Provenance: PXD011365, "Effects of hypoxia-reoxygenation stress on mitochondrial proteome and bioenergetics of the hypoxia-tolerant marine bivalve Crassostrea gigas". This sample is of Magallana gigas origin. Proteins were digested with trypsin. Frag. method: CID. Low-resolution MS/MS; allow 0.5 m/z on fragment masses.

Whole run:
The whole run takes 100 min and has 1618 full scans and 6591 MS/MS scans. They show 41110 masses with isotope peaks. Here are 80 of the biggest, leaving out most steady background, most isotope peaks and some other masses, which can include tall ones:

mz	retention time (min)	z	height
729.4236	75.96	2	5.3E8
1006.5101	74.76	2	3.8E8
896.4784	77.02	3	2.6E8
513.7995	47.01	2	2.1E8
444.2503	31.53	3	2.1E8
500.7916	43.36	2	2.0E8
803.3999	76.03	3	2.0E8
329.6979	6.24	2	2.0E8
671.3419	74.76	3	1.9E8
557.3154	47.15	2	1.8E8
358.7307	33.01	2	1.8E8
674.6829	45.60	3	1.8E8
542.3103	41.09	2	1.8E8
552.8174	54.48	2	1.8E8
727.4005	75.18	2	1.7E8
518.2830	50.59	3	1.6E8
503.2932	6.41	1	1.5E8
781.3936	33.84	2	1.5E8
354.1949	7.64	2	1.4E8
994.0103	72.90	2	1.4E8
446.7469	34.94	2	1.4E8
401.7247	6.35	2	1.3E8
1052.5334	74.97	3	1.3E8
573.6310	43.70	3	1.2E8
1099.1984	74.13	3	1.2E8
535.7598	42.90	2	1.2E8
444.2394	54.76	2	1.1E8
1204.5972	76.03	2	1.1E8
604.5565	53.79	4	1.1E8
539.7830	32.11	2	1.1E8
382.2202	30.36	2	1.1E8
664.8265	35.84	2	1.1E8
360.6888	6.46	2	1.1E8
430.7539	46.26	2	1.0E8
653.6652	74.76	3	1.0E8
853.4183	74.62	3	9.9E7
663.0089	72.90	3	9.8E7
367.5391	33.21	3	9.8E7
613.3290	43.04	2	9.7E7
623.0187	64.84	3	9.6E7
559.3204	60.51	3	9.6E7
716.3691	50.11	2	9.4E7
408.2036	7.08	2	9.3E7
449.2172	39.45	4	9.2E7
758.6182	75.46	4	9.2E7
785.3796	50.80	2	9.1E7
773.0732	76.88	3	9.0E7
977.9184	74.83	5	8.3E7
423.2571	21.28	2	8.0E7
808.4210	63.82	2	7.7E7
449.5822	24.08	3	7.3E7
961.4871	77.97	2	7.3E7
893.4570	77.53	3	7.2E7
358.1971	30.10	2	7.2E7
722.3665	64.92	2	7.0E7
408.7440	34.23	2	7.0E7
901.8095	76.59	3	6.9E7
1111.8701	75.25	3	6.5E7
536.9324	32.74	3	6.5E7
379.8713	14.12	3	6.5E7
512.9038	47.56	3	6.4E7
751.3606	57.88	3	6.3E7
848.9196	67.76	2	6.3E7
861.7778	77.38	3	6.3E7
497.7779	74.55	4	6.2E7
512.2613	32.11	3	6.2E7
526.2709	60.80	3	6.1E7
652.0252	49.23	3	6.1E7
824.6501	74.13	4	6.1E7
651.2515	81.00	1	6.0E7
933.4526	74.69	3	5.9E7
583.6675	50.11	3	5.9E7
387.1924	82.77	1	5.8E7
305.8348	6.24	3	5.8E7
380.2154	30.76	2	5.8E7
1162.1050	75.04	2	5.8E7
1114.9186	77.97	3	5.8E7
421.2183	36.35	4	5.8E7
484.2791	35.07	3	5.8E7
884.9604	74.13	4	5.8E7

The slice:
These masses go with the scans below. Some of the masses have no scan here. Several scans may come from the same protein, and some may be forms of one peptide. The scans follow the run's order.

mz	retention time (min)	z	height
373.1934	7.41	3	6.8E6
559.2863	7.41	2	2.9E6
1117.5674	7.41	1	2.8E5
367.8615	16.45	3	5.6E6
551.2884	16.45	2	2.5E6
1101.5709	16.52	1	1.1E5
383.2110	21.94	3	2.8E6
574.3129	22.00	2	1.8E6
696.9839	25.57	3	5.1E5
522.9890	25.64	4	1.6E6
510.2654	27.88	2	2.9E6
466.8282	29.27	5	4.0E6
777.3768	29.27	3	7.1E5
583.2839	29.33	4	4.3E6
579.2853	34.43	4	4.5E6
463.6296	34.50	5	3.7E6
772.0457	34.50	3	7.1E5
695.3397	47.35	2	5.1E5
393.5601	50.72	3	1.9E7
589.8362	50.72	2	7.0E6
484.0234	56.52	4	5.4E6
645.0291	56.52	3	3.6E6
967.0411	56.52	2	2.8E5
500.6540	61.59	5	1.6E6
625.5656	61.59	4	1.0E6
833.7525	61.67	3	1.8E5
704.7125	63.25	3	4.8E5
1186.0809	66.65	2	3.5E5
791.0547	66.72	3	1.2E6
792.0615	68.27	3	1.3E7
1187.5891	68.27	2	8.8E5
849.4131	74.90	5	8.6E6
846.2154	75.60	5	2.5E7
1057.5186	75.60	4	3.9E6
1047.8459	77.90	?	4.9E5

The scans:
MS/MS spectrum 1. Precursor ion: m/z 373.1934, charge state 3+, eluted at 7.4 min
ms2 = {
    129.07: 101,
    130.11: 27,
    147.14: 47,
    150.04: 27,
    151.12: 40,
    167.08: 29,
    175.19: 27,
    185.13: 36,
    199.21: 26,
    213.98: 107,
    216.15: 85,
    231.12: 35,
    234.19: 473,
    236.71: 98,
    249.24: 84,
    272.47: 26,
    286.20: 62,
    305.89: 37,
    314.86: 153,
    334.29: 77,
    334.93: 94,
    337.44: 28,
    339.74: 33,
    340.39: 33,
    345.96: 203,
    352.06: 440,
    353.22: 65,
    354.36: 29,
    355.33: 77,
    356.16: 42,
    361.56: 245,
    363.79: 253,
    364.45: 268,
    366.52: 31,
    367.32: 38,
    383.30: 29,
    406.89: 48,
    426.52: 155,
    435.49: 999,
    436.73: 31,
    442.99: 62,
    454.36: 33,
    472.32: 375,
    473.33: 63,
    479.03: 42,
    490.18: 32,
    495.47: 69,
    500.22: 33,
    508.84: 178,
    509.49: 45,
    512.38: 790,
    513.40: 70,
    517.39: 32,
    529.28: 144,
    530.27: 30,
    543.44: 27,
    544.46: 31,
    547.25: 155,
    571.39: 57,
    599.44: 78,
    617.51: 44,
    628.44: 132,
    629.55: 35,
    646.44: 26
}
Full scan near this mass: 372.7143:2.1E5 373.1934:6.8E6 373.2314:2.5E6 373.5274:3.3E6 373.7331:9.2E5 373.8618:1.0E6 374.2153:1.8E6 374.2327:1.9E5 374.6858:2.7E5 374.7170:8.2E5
Interpretation: TM[+15.9949]GALGVTHSK, 99%
Fragment ions: 435.49 [y9++], 234.19 [y2], 472.32 [y4], 508.84 [y10++], 426.52 [y9-H2O++], 547.25 [b6], 314.86 [y6++ or b7-H2O++], 529.28 [b6-H2O], 628.44 [y6], 129.07 [y1-H2O], 236.71 [y4++ or b5-H2O++], 216.15 [y2-H2O], 249.24 [b2], 473.33 [y4 iso1], 286.20 [y5++], 571.39 [y5], 147.14 [y1], 231.12 [b2-H2O], 629.55 [y6 iso1], 530.27 [b6-H2O iso1], 646.44 [b7]

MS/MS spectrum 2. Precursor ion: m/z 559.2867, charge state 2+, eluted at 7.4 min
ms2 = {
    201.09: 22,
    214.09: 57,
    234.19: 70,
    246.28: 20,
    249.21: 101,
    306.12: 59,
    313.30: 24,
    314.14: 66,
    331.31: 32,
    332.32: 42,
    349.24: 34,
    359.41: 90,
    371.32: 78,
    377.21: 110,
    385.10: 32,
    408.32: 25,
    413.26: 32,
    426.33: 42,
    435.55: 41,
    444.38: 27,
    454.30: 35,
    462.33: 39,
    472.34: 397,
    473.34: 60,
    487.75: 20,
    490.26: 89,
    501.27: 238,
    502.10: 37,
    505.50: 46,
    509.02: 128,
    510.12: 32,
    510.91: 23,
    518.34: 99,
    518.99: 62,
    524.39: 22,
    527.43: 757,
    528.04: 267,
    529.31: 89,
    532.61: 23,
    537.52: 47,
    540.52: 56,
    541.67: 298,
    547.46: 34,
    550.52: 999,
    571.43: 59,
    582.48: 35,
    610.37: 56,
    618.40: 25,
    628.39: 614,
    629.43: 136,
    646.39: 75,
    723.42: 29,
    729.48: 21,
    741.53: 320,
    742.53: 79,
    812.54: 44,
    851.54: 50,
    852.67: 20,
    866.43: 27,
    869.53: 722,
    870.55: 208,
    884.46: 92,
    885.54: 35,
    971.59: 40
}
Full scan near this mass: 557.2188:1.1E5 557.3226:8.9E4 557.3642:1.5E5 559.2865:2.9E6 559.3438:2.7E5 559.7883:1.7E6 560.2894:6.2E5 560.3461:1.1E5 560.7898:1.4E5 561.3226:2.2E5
Same neutral mass as scan 1, at another charge and at about the same time. Shared peaks include scan 1's b2, b6, b7, y2, y4, y5, y6 and y10++.
Interpretation: TM[+15.9949]GALGVTHSK, 99%
Fragment ions: 550.52 [parent-H2O++], 869.53 [y9], 628.39 [y6], 472.34 [y4], 741.53 [y7], 870.55 [y9 iso1], 629.43 [y6 iso1], 509.02 [y10++], 377.21 [b4], 249.21 [b2], 884.46 [b9], 490.26 [b5], 529.31 [b6-H2O], 742.53 [y7 iso1], 646.39 [b7], 234.19 [y2], 473.34 [y4 iso1], 306.12 [b3], 571.43 [y5], 610.37 [y6-H2O], 851.54 [y9-H2O], 812.54 [y8], 971.59 [b10], 462.33 [a5], 454.30 [y4-H2O], 885.54 [b9 iso1], 349.24 [a4], 547.46 [b6], 723.42 [y7-H2O], 866.43 [b9-H2O], 618.40 [a7], 729.48 [b8-H2O], 852.67 [y9-H2O iso1]

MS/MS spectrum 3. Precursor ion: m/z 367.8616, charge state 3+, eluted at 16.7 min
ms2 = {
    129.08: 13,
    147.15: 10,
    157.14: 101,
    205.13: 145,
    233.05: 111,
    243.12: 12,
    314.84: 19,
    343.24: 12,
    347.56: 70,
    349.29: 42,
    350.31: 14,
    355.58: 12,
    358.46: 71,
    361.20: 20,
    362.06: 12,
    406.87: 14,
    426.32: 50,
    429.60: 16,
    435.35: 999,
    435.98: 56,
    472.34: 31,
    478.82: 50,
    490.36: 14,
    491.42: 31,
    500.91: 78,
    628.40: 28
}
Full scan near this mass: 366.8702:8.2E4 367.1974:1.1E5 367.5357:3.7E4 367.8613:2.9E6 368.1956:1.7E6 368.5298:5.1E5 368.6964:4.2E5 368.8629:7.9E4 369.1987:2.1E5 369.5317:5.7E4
Relative to scan 1, this peptide measures about 16.00 Da lighter. The peaks in common include scan 1's y4, y6 and y9++. Shifted by that mass, divided by the ion's charge: scan 1's b2 to 233.05, y10++ to 500.91.
Interpretation: TMGALGVTHSK, 99%
Fragment ions: 435.35 [y9++], 205.13 [a2], 233.05 [b2], 500.91 [y10++], 472.34 [y4], 628.40 [y6], 361.20 [b4]

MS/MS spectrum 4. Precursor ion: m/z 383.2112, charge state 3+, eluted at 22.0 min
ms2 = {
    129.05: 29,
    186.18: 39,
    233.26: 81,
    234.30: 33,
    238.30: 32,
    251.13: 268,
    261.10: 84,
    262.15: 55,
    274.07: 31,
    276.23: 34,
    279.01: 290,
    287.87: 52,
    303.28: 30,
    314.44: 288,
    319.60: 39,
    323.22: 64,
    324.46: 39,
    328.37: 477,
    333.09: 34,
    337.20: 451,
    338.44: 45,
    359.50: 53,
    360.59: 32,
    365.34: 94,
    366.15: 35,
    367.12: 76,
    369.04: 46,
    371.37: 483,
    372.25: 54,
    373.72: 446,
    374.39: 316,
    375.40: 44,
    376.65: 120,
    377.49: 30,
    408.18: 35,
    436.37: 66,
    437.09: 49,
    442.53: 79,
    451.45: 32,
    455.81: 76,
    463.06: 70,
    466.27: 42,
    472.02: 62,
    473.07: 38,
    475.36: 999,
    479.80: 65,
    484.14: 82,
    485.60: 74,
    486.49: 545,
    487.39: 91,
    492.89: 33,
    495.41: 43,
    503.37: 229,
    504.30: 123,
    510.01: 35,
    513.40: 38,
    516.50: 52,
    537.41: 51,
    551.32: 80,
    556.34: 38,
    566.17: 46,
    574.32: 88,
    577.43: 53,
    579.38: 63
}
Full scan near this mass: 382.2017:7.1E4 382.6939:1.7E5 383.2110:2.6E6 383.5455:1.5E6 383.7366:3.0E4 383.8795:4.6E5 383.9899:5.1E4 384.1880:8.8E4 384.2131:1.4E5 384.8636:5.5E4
Interpretation: KFPNSVSNVR, 90%
Fragment ions: 475.36 [y4], 328.37 [b6-H2O++], 337.20 [b6++], 279.01 [b5-H2O++ or y5-H2O++], 574.32 [y5 or b5], 276.23 [b2]

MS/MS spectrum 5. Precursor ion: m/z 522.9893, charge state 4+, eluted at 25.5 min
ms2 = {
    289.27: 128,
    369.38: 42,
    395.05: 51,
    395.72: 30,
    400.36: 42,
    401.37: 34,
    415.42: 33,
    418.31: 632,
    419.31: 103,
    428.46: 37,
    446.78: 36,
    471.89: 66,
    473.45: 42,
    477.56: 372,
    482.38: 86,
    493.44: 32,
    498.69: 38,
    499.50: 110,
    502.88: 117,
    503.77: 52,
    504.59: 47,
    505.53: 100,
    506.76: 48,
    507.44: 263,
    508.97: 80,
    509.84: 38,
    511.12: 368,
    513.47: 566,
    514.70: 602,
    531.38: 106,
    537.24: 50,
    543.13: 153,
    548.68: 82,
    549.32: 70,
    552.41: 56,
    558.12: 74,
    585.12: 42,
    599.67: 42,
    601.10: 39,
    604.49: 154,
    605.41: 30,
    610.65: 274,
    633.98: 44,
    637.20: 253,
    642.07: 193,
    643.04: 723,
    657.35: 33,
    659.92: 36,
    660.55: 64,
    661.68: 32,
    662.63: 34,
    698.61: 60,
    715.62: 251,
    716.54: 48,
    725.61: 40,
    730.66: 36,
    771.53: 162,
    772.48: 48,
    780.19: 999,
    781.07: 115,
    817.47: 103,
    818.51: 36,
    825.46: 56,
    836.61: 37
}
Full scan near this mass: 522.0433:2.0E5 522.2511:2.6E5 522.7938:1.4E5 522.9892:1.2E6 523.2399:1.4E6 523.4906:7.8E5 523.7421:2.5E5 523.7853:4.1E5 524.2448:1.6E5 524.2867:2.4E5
Interpretation: YPLHENERENM[+15.9949]EIENR, 98%
Fragment ions: 780.19 [b12++], 643.04 [y15+++], 418.31 [y3], 477.56 [b11+++], 610.65 [y14+++], 715.62 [b11++], 642.07 [b10++], 289.27 [y2], 531.38 [y4], 419.31 [y3 iso1], 660.55 [y5], 661.68 [y5 iso1]

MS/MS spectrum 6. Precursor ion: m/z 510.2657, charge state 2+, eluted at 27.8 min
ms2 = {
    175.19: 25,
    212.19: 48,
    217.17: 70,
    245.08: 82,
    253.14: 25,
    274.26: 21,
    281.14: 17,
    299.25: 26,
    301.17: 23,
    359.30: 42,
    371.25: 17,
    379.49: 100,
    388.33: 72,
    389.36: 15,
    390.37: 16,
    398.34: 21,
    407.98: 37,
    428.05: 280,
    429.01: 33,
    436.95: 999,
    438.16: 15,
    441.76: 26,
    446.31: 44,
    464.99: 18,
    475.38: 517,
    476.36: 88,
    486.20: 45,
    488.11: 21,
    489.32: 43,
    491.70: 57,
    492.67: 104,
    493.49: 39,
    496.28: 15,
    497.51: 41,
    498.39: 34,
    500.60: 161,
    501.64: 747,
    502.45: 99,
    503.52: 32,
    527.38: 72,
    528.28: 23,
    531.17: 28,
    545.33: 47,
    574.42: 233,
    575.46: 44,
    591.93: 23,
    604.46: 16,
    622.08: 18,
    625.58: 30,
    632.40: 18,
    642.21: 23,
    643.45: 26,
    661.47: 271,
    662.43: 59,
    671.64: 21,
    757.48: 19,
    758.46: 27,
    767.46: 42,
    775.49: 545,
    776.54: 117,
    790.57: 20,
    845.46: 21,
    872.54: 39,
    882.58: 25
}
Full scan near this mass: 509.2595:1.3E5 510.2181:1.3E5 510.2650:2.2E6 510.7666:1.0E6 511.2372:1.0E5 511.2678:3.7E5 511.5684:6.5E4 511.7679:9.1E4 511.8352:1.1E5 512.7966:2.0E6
Interpretation: FPNSVSNVR, 99%
Fragment ions: 436.95 [y8++], 501.64 [parent-H2O++], 775.49 [y7], 475.38 [y4], 428.05 [y8-H2O++], 661.47 [y6], 574.42 [y5], 776.54 [y7 iso1], 379.49 [y7-H2O++], 476.36 [y4 iso1], 245.08 [b2], 388.33 [y3], 527.38 [b5-H2O], 217.17 [a2], 662.43 [y6 iso1], 545.33 [b5], 446.31 [b4], 575.46 [y5 iso1], 359.30 [b3], 872.54 [y8], 758.46 [y7-NH3], 643.45 [y6-H2O], 175.19 [y1], 274.26 [y2], 845.46 [b8], 757.48 [y7-H2O], 632.40 [b6], 389.36 [y3 iso1]

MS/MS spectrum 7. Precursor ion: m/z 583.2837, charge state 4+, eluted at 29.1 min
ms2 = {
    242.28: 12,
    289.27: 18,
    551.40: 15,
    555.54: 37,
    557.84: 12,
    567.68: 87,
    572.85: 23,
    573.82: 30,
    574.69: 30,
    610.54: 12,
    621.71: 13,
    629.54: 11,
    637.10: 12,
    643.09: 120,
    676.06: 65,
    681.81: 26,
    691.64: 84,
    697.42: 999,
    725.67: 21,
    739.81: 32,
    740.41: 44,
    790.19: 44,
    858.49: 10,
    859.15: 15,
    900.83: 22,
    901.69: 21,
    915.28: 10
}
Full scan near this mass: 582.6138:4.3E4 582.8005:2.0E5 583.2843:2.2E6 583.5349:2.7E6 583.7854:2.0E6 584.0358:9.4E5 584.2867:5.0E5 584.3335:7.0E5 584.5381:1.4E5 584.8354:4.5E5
Interpretation: LKYPLHENERENM[+15.9949]EIENR, 99%
Fragment ions: 697.42 [y16+++], 643.09 [y15+++ or y5-NH3], 739.81 [y17+++], 572.85 [y13+++], 900.83 [b14++], 725.67 [y11++]

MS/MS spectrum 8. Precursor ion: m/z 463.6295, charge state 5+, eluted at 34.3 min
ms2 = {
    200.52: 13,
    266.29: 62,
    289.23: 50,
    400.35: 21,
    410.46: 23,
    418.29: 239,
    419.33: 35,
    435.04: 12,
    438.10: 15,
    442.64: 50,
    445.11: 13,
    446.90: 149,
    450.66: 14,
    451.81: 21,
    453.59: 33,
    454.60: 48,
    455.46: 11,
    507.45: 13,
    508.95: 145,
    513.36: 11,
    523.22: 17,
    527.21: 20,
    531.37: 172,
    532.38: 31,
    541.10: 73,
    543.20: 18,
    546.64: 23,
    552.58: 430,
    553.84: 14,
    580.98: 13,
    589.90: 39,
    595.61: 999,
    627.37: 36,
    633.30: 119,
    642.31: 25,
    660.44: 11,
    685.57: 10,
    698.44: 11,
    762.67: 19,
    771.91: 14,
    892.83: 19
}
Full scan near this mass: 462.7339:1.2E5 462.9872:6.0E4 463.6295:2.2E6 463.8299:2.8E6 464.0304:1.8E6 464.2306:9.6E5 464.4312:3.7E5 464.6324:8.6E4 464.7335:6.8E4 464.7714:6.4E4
Relative to scan 5, this peptide measures about 225.18 Da heavier. Recurring here: that scan's y2, y3 and y4. Shifted by that mass, divided by the ion's charge: scan 5's b11+++ to 552.58 (b13+++ here).
Interpretation: LKYPLHENERENMEIENR, 90%
Fragment ions: 595.61 [b14+++ or y9++], 552.58 [b13+++], 418.29 [y3], 531.37 [y4], 508.95 [b12+++], 633.30 [b15+++], 266.29 [y4++], 289.23 [y2], 419.33 [y3 iso1], 453.59 [y7++], 532.38 [y4 iso1], 642.31 [y5-H2O], 400.35 [y3-H2O]

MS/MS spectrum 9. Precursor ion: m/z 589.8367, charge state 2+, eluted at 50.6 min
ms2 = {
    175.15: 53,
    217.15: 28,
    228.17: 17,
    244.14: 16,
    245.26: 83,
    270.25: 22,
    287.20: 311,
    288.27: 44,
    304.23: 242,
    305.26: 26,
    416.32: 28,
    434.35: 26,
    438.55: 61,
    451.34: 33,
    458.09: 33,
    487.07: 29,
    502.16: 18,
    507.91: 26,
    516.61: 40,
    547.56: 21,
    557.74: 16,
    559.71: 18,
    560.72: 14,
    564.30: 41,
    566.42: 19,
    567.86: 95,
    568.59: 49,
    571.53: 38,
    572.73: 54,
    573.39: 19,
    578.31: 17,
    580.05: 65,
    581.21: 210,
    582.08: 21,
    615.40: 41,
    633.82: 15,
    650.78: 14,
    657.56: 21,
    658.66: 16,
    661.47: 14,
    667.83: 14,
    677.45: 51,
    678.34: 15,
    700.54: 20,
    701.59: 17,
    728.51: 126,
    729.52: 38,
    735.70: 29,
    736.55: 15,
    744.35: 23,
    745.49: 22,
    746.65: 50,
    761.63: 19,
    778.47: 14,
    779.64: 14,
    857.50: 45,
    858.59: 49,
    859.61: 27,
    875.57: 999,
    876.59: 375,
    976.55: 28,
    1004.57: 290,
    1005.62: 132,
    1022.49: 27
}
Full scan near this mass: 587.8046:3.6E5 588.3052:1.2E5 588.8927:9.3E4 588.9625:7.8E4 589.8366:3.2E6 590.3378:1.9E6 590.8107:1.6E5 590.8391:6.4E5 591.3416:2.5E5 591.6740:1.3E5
Interpretation: FRPTLIFER, 99%
Fragment ions: 875.57 [y7], 876.59 [y7 iso1], 287.20 [b2-NH3 or y2-NH3], 1004.57 [b8], 304.23 [y2 or b2], 581.21 [parent-H2O++], 1005.62 [b8 iso1], 728.51 [b6], 175.15 [y1], 677.45 [y5], 615.40 [b5], 564.30 [y4], 729.52 [b6 iso1], 451.34 [y3], 434.35 [y3-NH3], 678.34 [y5 iso1]

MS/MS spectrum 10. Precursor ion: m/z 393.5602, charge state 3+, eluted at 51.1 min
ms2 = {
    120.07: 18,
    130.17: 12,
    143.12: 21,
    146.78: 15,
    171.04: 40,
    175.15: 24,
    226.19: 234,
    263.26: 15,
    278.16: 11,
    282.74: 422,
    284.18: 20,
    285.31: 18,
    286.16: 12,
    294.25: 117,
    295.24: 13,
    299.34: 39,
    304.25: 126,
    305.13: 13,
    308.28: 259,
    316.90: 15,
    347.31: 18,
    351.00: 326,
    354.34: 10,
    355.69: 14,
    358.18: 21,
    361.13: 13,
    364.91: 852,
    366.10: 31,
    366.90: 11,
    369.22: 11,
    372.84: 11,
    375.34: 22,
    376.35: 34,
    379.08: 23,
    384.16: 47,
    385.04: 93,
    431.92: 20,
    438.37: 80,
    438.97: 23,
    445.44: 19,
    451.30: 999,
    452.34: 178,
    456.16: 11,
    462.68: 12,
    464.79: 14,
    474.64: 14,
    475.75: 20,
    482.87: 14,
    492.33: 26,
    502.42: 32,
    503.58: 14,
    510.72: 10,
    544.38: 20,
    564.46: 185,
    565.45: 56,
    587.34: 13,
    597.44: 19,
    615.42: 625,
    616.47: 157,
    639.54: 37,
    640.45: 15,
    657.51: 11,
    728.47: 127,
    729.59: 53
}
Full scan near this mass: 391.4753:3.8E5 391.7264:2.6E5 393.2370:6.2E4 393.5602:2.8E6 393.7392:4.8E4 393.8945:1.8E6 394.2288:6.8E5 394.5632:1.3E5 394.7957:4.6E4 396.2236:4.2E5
Same neutral mass as scan 9, at another charge and at about the same time. The peaks in common include scan 9's b5, b6, y1, y3 and y4.
Interpretation: FRPTLIFER, 99%
Fragment ions: 451.30 [y3], 364.91 [b6++], 615.42 [b5], 282.74 [y4++], 308.28 [b5++], 226.19 [y3++], 564.46 [y4], 452.34 [y3 iso1], 616.47 [b5 iso1], 728.47 [b6], 304.25 [y2 or b2], 438.37 [b7++ or y7++], 565.45 [y4 iso1], 729.59 [b6 iso1], 299.34 [b5-H2O++], 502.42 [b4], 175.15 [y1], 503.58 [b4 iso1]

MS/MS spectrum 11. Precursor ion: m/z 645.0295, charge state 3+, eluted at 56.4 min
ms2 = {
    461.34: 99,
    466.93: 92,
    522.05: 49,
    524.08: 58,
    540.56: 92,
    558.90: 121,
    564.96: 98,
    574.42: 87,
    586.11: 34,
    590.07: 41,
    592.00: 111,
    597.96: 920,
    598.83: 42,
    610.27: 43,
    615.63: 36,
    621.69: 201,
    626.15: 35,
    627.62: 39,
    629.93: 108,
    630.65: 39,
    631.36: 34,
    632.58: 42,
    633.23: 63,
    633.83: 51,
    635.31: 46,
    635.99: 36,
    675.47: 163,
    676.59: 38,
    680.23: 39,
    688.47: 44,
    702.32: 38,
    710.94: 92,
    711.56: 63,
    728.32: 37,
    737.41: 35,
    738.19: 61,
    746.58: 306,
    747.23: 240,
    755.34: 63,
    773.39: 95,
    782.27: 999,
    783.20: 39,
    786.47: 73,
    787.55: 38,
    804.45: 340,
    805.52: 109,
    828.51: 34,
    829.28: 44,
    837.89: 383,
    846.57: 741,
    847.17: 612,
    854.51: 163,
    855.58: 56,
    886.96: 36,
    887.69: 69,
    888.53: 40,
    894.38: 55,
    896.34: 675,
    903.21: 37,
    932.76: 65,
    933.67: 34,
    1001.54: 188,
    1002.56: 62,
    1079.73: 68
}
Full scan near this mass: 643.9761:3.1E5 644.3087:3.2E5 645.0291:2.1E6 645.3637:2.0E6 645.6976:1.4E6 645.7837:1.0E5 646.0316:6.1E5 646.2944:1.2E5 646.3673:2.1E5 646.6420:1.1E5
Interpretation: AAVEAANKVFKETLSNIK, 99%
Fragment ions: 782.27 [y14++], 597.96 [y16+++], 846.57 [y15++], 896.34 [y16++], 837.89 [b16++], 804.45 [y7], 746.58 [y13++], 1001.54 [b10], 854.51 [b9], 675.47 [y6], 558.90 [b16+++ or y15-H2O+++], 805.52 [y7 iso1], 629.93 [b12++], 461.34 [y4], 564.96 [y15+++], 710.94 [y12++], 466.93 [y8++], 540.56 [y9++], 574.42 [y5], 786.47 [y7-H2O], 1079.73 [y9], 1002.56 [b10 iso1], 855.58 [b9 iso1], 676.59 [y6 iso1]

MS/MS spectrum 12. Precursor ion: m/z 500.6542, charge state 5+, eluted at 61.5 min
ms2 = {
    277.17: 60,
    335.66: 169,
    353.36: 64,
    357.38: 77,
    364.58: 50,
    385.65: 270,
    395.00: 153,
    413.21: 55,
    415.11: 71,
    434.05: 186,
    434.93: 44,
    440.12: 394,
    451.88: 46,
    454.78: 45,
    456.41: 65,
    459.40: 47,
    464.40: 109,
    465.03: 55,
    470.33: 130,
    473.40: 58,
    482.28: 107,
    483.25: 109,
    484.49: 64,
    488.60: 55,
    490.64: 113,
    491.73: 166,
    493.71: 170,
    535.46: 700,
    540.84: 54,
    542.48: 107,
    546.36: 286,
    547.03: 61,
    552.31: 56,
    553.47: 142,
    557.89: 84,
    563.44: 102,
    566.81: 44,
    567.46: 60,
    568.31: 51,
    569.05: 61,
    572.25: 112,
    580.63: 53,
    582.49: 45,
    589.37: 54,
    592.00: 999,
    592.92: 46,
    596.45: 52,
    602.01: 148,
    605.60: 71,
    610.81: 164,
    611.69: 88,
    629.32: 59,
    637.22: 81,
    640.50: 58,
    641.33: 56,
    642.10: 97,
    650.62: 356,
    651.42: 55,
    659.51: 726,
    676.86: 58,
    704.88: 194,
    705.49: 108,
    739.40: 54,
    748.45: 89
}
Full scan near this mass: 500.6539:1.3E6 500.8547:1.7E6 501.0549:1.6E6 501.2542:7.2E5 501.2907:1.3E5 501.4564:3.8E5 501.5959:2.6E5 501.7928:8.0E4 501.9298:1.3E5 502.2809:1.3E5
Interpretation: FWAHEHFNLPESPDIVAFSKK, 90%
Fragment ions: 592.00 [b9++], 659.51 [y12++], 535.46 [b8++], 440.12 [y12+++], 546.36 [y10++], 704.88 [b11++], 610.81 [y11++], 748.45 [b12++]

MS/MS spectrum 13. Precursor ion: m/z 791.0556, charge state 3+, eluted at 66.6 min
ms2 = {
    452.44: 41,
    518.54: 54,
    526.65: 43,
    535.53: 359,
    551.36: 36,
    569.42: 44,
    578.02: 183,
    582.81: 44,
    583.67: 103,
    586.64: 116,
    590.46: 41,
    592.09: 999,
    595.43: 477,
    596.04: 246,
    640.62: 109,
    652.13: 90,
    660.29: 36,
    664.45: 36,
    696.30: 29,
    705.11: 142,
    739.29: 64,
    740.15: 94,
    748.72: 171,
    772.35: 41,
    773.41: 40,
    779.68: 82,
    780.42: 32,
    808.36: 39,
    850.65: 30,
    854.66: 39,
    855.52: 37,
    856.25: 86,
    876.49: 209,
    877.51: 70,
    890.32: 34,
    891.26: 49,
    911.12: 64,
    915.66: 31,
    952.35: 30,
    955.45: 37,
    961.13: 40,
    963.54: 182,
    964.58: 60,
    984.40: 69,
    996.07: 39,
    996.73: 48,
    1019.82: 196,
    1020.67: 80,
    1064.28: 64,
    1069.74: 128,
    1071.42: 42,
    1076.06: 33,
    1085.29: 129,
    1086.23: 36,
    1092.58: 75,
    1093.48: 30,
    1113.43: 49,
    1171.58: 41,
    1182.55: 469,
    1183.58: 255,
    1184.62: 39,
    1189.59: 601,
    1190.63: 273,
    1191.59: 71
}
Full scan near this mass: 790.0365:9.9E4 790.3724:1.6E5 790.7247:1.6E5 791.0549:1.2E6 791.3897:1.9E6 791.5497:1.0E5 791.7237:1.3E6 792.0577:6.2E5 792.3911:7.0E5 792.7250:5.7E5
Against scan 12, this peptide measures about 128.09 Da lighter. Recurring here: that scan's b8++, b9++, b11++ and b12++. Shifted by that mass, divided by the ion's charge: that scan's y12++ to 595.43 (y11++ here).
Interpretation: FWAHEHFNLPESPDIVAFSK, 99%
Fragment ions: 592.09 [b9++], 1189.59 [y11], 595.43 [y11++], 1182.55 [b9], 535.53 [b8++], 1190.63 [y11 iso1], 1183.58 [b9 iso1], 876.49 [y8], 1019.82 [y18++], 963.54 [y9], 748.72 [b12++], 705.11 [b11++], 1069.74 [b18++], 640.62 [b10++ or b16+++], 652.13 [y12++], 1092.58 [y10], 877.51 [y8 iso1], 911.12 [b15++], 964.58 [y9 iso1], 1171.58 [y11-H2O], 996.07 [b17++], 808.36 [b6], 955.45 [b7], 551.36 [y5], 664.45 [y6], 780.42 [a6], 915.66 [y16++], 1093.48 [y10 iso1]

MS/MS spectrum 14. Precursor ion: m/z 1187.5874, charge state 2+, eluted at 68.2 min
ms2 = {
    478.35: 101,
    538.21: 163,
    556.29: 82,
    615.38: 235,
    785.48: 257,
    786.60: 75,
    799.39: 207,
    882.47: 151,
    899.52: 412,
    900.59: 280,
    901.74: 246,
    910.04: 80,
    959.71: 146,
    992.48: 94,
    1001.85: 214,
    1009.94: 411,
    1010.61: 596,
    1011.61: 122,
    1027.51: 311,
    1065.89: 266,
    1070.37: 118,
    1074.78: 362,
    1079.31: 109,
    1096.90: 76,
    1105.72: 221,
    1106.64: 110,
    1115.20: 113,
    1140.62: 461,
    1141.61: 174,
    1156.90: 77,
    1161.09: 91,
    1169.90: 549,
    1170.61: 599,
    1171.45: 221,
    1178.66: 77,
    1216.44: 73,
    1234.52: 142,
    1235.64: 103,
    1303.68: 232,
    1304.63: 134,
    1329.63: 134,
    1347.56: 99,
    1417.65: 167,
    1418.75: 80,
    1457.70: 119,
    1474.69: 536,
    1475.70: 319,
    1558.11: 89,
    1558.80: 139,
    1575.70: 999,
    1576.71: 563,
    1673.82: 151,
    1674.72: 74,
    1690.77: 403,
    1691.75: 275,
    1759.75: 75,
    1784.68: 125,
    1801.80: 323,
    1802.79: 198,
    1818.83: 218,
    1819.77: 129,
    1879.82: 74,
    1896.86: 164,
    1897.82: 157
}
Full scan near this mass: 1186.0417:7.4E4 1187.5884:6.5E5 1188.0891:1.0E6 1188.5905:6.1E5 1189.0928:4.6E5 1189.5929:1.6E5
Interpretation: LLETVQDTGNYLQNGLHEMAK, 99%
Fragment ions: 1575.70 [y14], 1576.71 [y14 iso1], 1474.69 [y13], 1140.62 [y10], 899.52 [y8], 1009.94 [y18++], 1690.77 [y15], 1074.78 [y19++], 1801.80 [y16-NH3], 1027.51 [y9], 1691.75 [y15 iso1], 785.48 [y7], 615.38 [y5], 1303.68 [y11], 1818.83 [y16], 799.39 [b7], 1802.79 [y16-NH3 iso1], 1141.61 [y10 iso1], 1417.65 [y12], 1896.86 [b17], 538.21 [b5-H2O], 1897.82 [b17 iso1], 882.47 [b8-H2O or y8-NH3], 1673.82 [y15-NH3], 959.71 [y17++], 1234.52 [b11], 1558.80 [y14-NH3], 1304.63 [y11 iso1], 1329.63 [b12-H2O], 1819.77 [y16 iso1], 1457.70 [b13-H2O or y13-NH3], 1235.64 [b11 iso1], 478.35 [y4], 1347.56 [b12], 556.29 [b5], 910.04 [y16++], 1418.75 [y12 iso1], 1178.66 [parent-H2O++], 786.60 [y7 iso1], 1759.75 [b16], 1674.72 [y15-NH3 iso1], 1879.82 [b17-NH3]

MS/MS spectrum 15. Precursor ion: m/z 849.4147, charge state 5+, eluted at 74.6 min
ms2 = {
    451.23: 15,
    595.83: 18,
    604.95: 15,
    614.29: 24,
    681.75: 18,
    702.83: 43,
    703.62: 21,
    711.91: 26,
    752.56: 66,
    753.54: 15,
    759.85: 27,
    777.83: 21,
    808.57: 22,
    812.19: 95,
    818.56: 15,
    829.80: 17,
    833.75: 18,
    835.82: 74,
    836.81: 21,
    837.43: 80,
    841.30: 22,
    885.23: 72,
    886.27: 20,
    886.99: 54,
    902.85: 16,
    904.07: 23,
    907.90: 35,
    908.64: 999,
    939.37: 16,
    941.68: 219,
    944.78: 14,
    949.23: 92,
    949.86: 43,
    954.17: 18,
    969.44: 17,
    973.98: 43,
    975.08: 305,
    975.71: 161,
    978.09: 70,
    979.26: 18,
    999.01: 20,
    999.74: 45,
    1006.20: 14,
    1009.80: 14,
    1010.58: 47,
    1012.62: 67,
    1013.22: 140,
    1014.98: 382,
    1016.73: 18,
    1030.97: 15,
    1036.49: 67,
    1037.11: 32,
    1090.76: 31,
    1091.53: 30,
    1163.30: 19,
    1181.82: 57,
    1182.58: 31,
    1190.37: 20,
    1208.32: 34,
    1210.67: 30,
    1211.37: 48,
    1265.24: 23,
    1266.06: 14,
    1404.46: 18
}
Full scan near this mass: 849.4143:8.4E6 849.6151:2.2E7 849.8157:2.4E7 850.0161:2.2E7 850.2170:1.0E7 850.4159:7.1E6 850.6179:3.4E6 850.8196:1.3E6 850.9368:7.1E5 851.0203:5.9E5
Interpretation: TSFDYSGSEYAITVPERDEVDIVDM[+15.9949]EDIFKIPHLPAK, 90%
Fragment ions: 975.08 [y25+++], 941.68 [y16++], 1208.32 [b11], 614.29 [b5]

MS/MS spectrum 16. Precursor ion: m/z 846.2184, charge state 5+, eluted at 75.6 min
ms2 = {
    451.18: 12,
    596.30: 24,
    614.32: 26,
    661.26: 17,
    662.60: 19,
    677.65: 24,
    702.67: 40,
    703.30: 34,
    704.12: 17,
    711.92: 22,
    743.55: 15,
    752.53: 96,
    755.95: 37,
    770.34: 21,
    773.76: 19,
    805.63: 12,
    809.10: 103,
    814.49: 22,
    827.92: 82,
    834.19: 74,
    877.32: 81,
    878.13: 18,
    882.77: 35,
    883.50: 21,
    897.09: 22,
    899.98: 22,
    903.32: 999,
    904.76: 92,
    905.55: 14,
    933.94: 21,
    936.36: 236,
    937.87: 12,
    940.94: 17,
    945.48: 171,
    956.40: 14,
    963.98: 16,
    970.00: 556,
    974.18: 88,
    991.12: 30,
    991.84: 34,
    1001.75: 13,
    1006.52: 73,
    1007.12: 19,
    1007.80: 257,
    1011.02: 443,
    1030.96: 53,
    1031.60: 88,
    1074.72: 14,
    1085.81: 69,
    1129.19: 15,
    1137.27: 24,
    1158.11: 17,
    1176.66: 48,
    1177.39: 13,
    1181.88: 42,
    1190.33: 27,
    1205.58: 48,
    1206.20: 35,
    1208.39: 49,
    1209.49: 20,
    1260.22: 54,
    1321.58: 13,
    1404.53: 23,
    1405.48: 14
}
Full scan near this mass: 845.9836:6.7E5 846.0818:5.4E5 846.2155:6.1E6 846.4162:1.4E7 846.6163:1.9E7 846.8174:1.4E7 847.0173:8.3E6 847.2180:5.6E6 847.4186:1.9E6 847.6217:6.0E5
Interpretation: TSFDYSGSEYAITVPERDEVDIVDMEDIFKIPHLPAK, 90%
Fragment ions: 903.32 [y8], 970.00 [y25+++], 974.18 [b9], 1031.60 [y18-H2O++], 827.92 [y14++ or y21+++], 877.32 [y15++], 1208.39 [b11], 991.12 [y17++], 1190.33 [b11-H2O], 1137.27 [b10], 1404.53 [b13-H2O], 1209.49 [b11 iso1], 1405.48 [b13-H2O iso1]

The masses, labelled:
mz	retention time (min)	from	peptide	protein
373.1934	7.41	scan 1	TM[+15.9949]GALGVTHSK	(S)-3-amino-2-methylpropionate transaminase (K1QXS3)
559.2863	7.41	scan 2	TM[+15.9949]GALGVTHSK	(S)-3-amino-2-methylpropionate transaminase (K1QXS3)
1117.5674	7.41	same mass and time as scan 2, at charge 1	TM[+15.9949]GALGVTHSK	(S)-3-amino-2-methylpropionate transaminase (K1QXS3)
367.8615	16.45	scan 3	TMGALGVTHSK	(S)-3-amino-2-methylpropionate transaminase (K1QXS3)
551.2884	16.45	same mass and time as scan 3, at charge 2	TMGALGVTHSK	(S)-3-amino-2-methylpropionate transaminase (K1QXS3)
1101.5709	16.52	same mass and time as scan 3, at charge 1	TMGALGVTHSK	(S)-3-amino-2-methylpropionate transaminase (K1QXS3)
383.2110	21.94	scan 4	KFPNSVSNVR	(S)-3-amino-2-methylpropionate transaminase (K1QXS3)
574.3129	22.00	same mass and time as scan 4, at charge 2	KFPNSVSNVR	(S)-3-amino-2-methylpropionate transaminase (K1QXS3)
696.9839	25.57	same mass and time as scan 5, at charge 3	YPLHENERENM[+15.9949]EIENR	(S)-3-amino-2-methylpropionate transaminase (K1QXS3)
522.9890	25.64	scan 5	YPLHENERENM[+15.9949]EIENR	(S)-3-amino-2-methylpropionate transaminase (K1QXS3)
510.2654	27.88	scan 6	FPNSVSNVR	(S)-3-amino-2-methylpropionate transaminase (K1QXS3)
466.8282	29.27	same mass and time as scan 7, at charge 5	LKYPLHENERENM[+15.9949]EIENR	(S)-3-amino-2-methylpropionate transaminase (K1QXS3)
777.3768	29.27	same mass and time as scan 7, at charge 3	LKYPLHENERENM[+15.9949]EIENR	(S)-3-amino-2-methylpropionate transaminase (K1QXS3)
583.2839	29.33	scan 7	LKYPLHENERENM[+15.9949]EIENR	(S)-3-amino-2-methylpropionate transaminase (K1QXS3)
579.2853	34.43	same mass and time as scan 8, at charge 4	LKYPLHENERENMEIENR	(S)-3-amino-2-methylpropionate transaminase (K1QXS3)
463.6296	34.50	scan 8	LKYPLHENERENMEIENR	(S)-3-amino-2-methylpropionate transaminase (K1QXS3)
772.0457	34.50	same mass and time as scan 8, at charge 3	LKYPLHENERENMEIENR	(S)-3-amino-2-methylpropionate transaminase (K1QXS3)
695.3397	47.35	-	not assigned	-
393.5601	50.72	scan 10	FRPTLIFER	(S)-3-amino-2-methylpropionate transaminase (K1QXS3)
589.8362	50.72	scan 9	FRPTLIFER	(S)-3-amino-2-methylpropionate transaminase (K1QXS3)
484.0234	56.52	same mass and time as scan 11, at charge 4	AAVEAANKVFKETLSNIK	a variant or close relative of Cytochrome b-c1 complex subunit 2, mitochondrial (A0A8W8MH45)
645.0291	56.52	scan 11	AAVEAANKVFKETLSNIK	a variant or close relative of Cytochrome b-c1 complex subunit 2, mitochondrial (A0A8W8MH45)
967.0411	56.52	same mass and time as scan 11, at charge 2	AAVEAANKVFKETLSNIK	a variant or close relative of Cytochrome b-c1 complex subunit 2, mitochondrial (A0A8W8MH45)
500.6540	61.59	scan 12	FWAHEHFNLPESPDIVAFSKK	(S)-3-amino-2-methylpropionate transaminase (K1QXS3)
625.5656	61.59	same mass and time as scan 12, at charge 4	FWAHEHFNLPESPDIVAFSKK	(S)-3-amino-2-methylpropionate transaminase (K1QXS3)
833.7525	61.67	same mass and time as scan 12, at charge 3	FWAHEHFNLPESPDIVAFSKK	(S)-3-amino-2-methylpropionate transaminase (K1QXS3)
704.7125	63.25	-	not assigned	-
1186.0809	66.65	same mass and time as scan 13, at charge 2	FWAHEHFNLPESPDIVAFSK	(S)-3-amino-2-methylpropionate transaminase (K1QXS3)
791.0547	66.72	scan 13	FWAHEHFNLPESPDIVAFSK	(S)-3-amino-2-methylpropionate transaminase (K1QXS3)
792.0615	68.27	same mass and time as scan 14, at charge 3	LLETVQDTGNYLQNGLHEMAK	(S)-3-amino-2-methylpropionate transaminase (K1QXS3)
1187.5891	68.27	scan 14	LLETVQDTGNYLQNGLHEMAK	(S)-3-amino-2-methylpropionate transaminase (K1QXS3)
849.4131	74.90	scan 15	TSFDYSGSEYAITVPERDEVDIVDM[+15.9949]EDIFKIPHLPAK	a variant or close relative of Cytochrome b-c1 complex subunit 2, mitochondrial (A0A8W8MH45)
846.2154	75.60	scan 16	TSFDYSGSEYAITVPERDEVDIVDMEDIFKIPHLPAK	a variant or close relative of Cytochrome b-c1 complex subunit 2, mitochondrial (A0A8W8MH45)
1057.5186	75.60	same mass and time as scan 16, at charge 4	TSFDYSGSEYAITVPERDEVDIVDMEDIFKIPHLPAK	a variant or close relative of Cytochrome b-c1 complex subunit 2, mitochondrial (A0A8W8MH45)
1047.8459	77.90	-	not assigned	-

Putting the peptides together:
- Scans 1, 2, 3, 4, 5, 6, 7, 8, 9, 10, 12, 13 and 14: 9 peptides of (S)-3-amino-2-methylpropionate transaminase (CGI_10025808, K1QXS3, Magallana gigas). These scans cover residues 163-173, 193-210, 280-300, 346-376 and 416-424 of its 443 residues.
- Scans 11, 15 and 16: 2 peptides of Cytochrome b-c1 complex subunit 2, mitochondrial (A0A8W8MH45, Magallana gigas) or of its close relatives.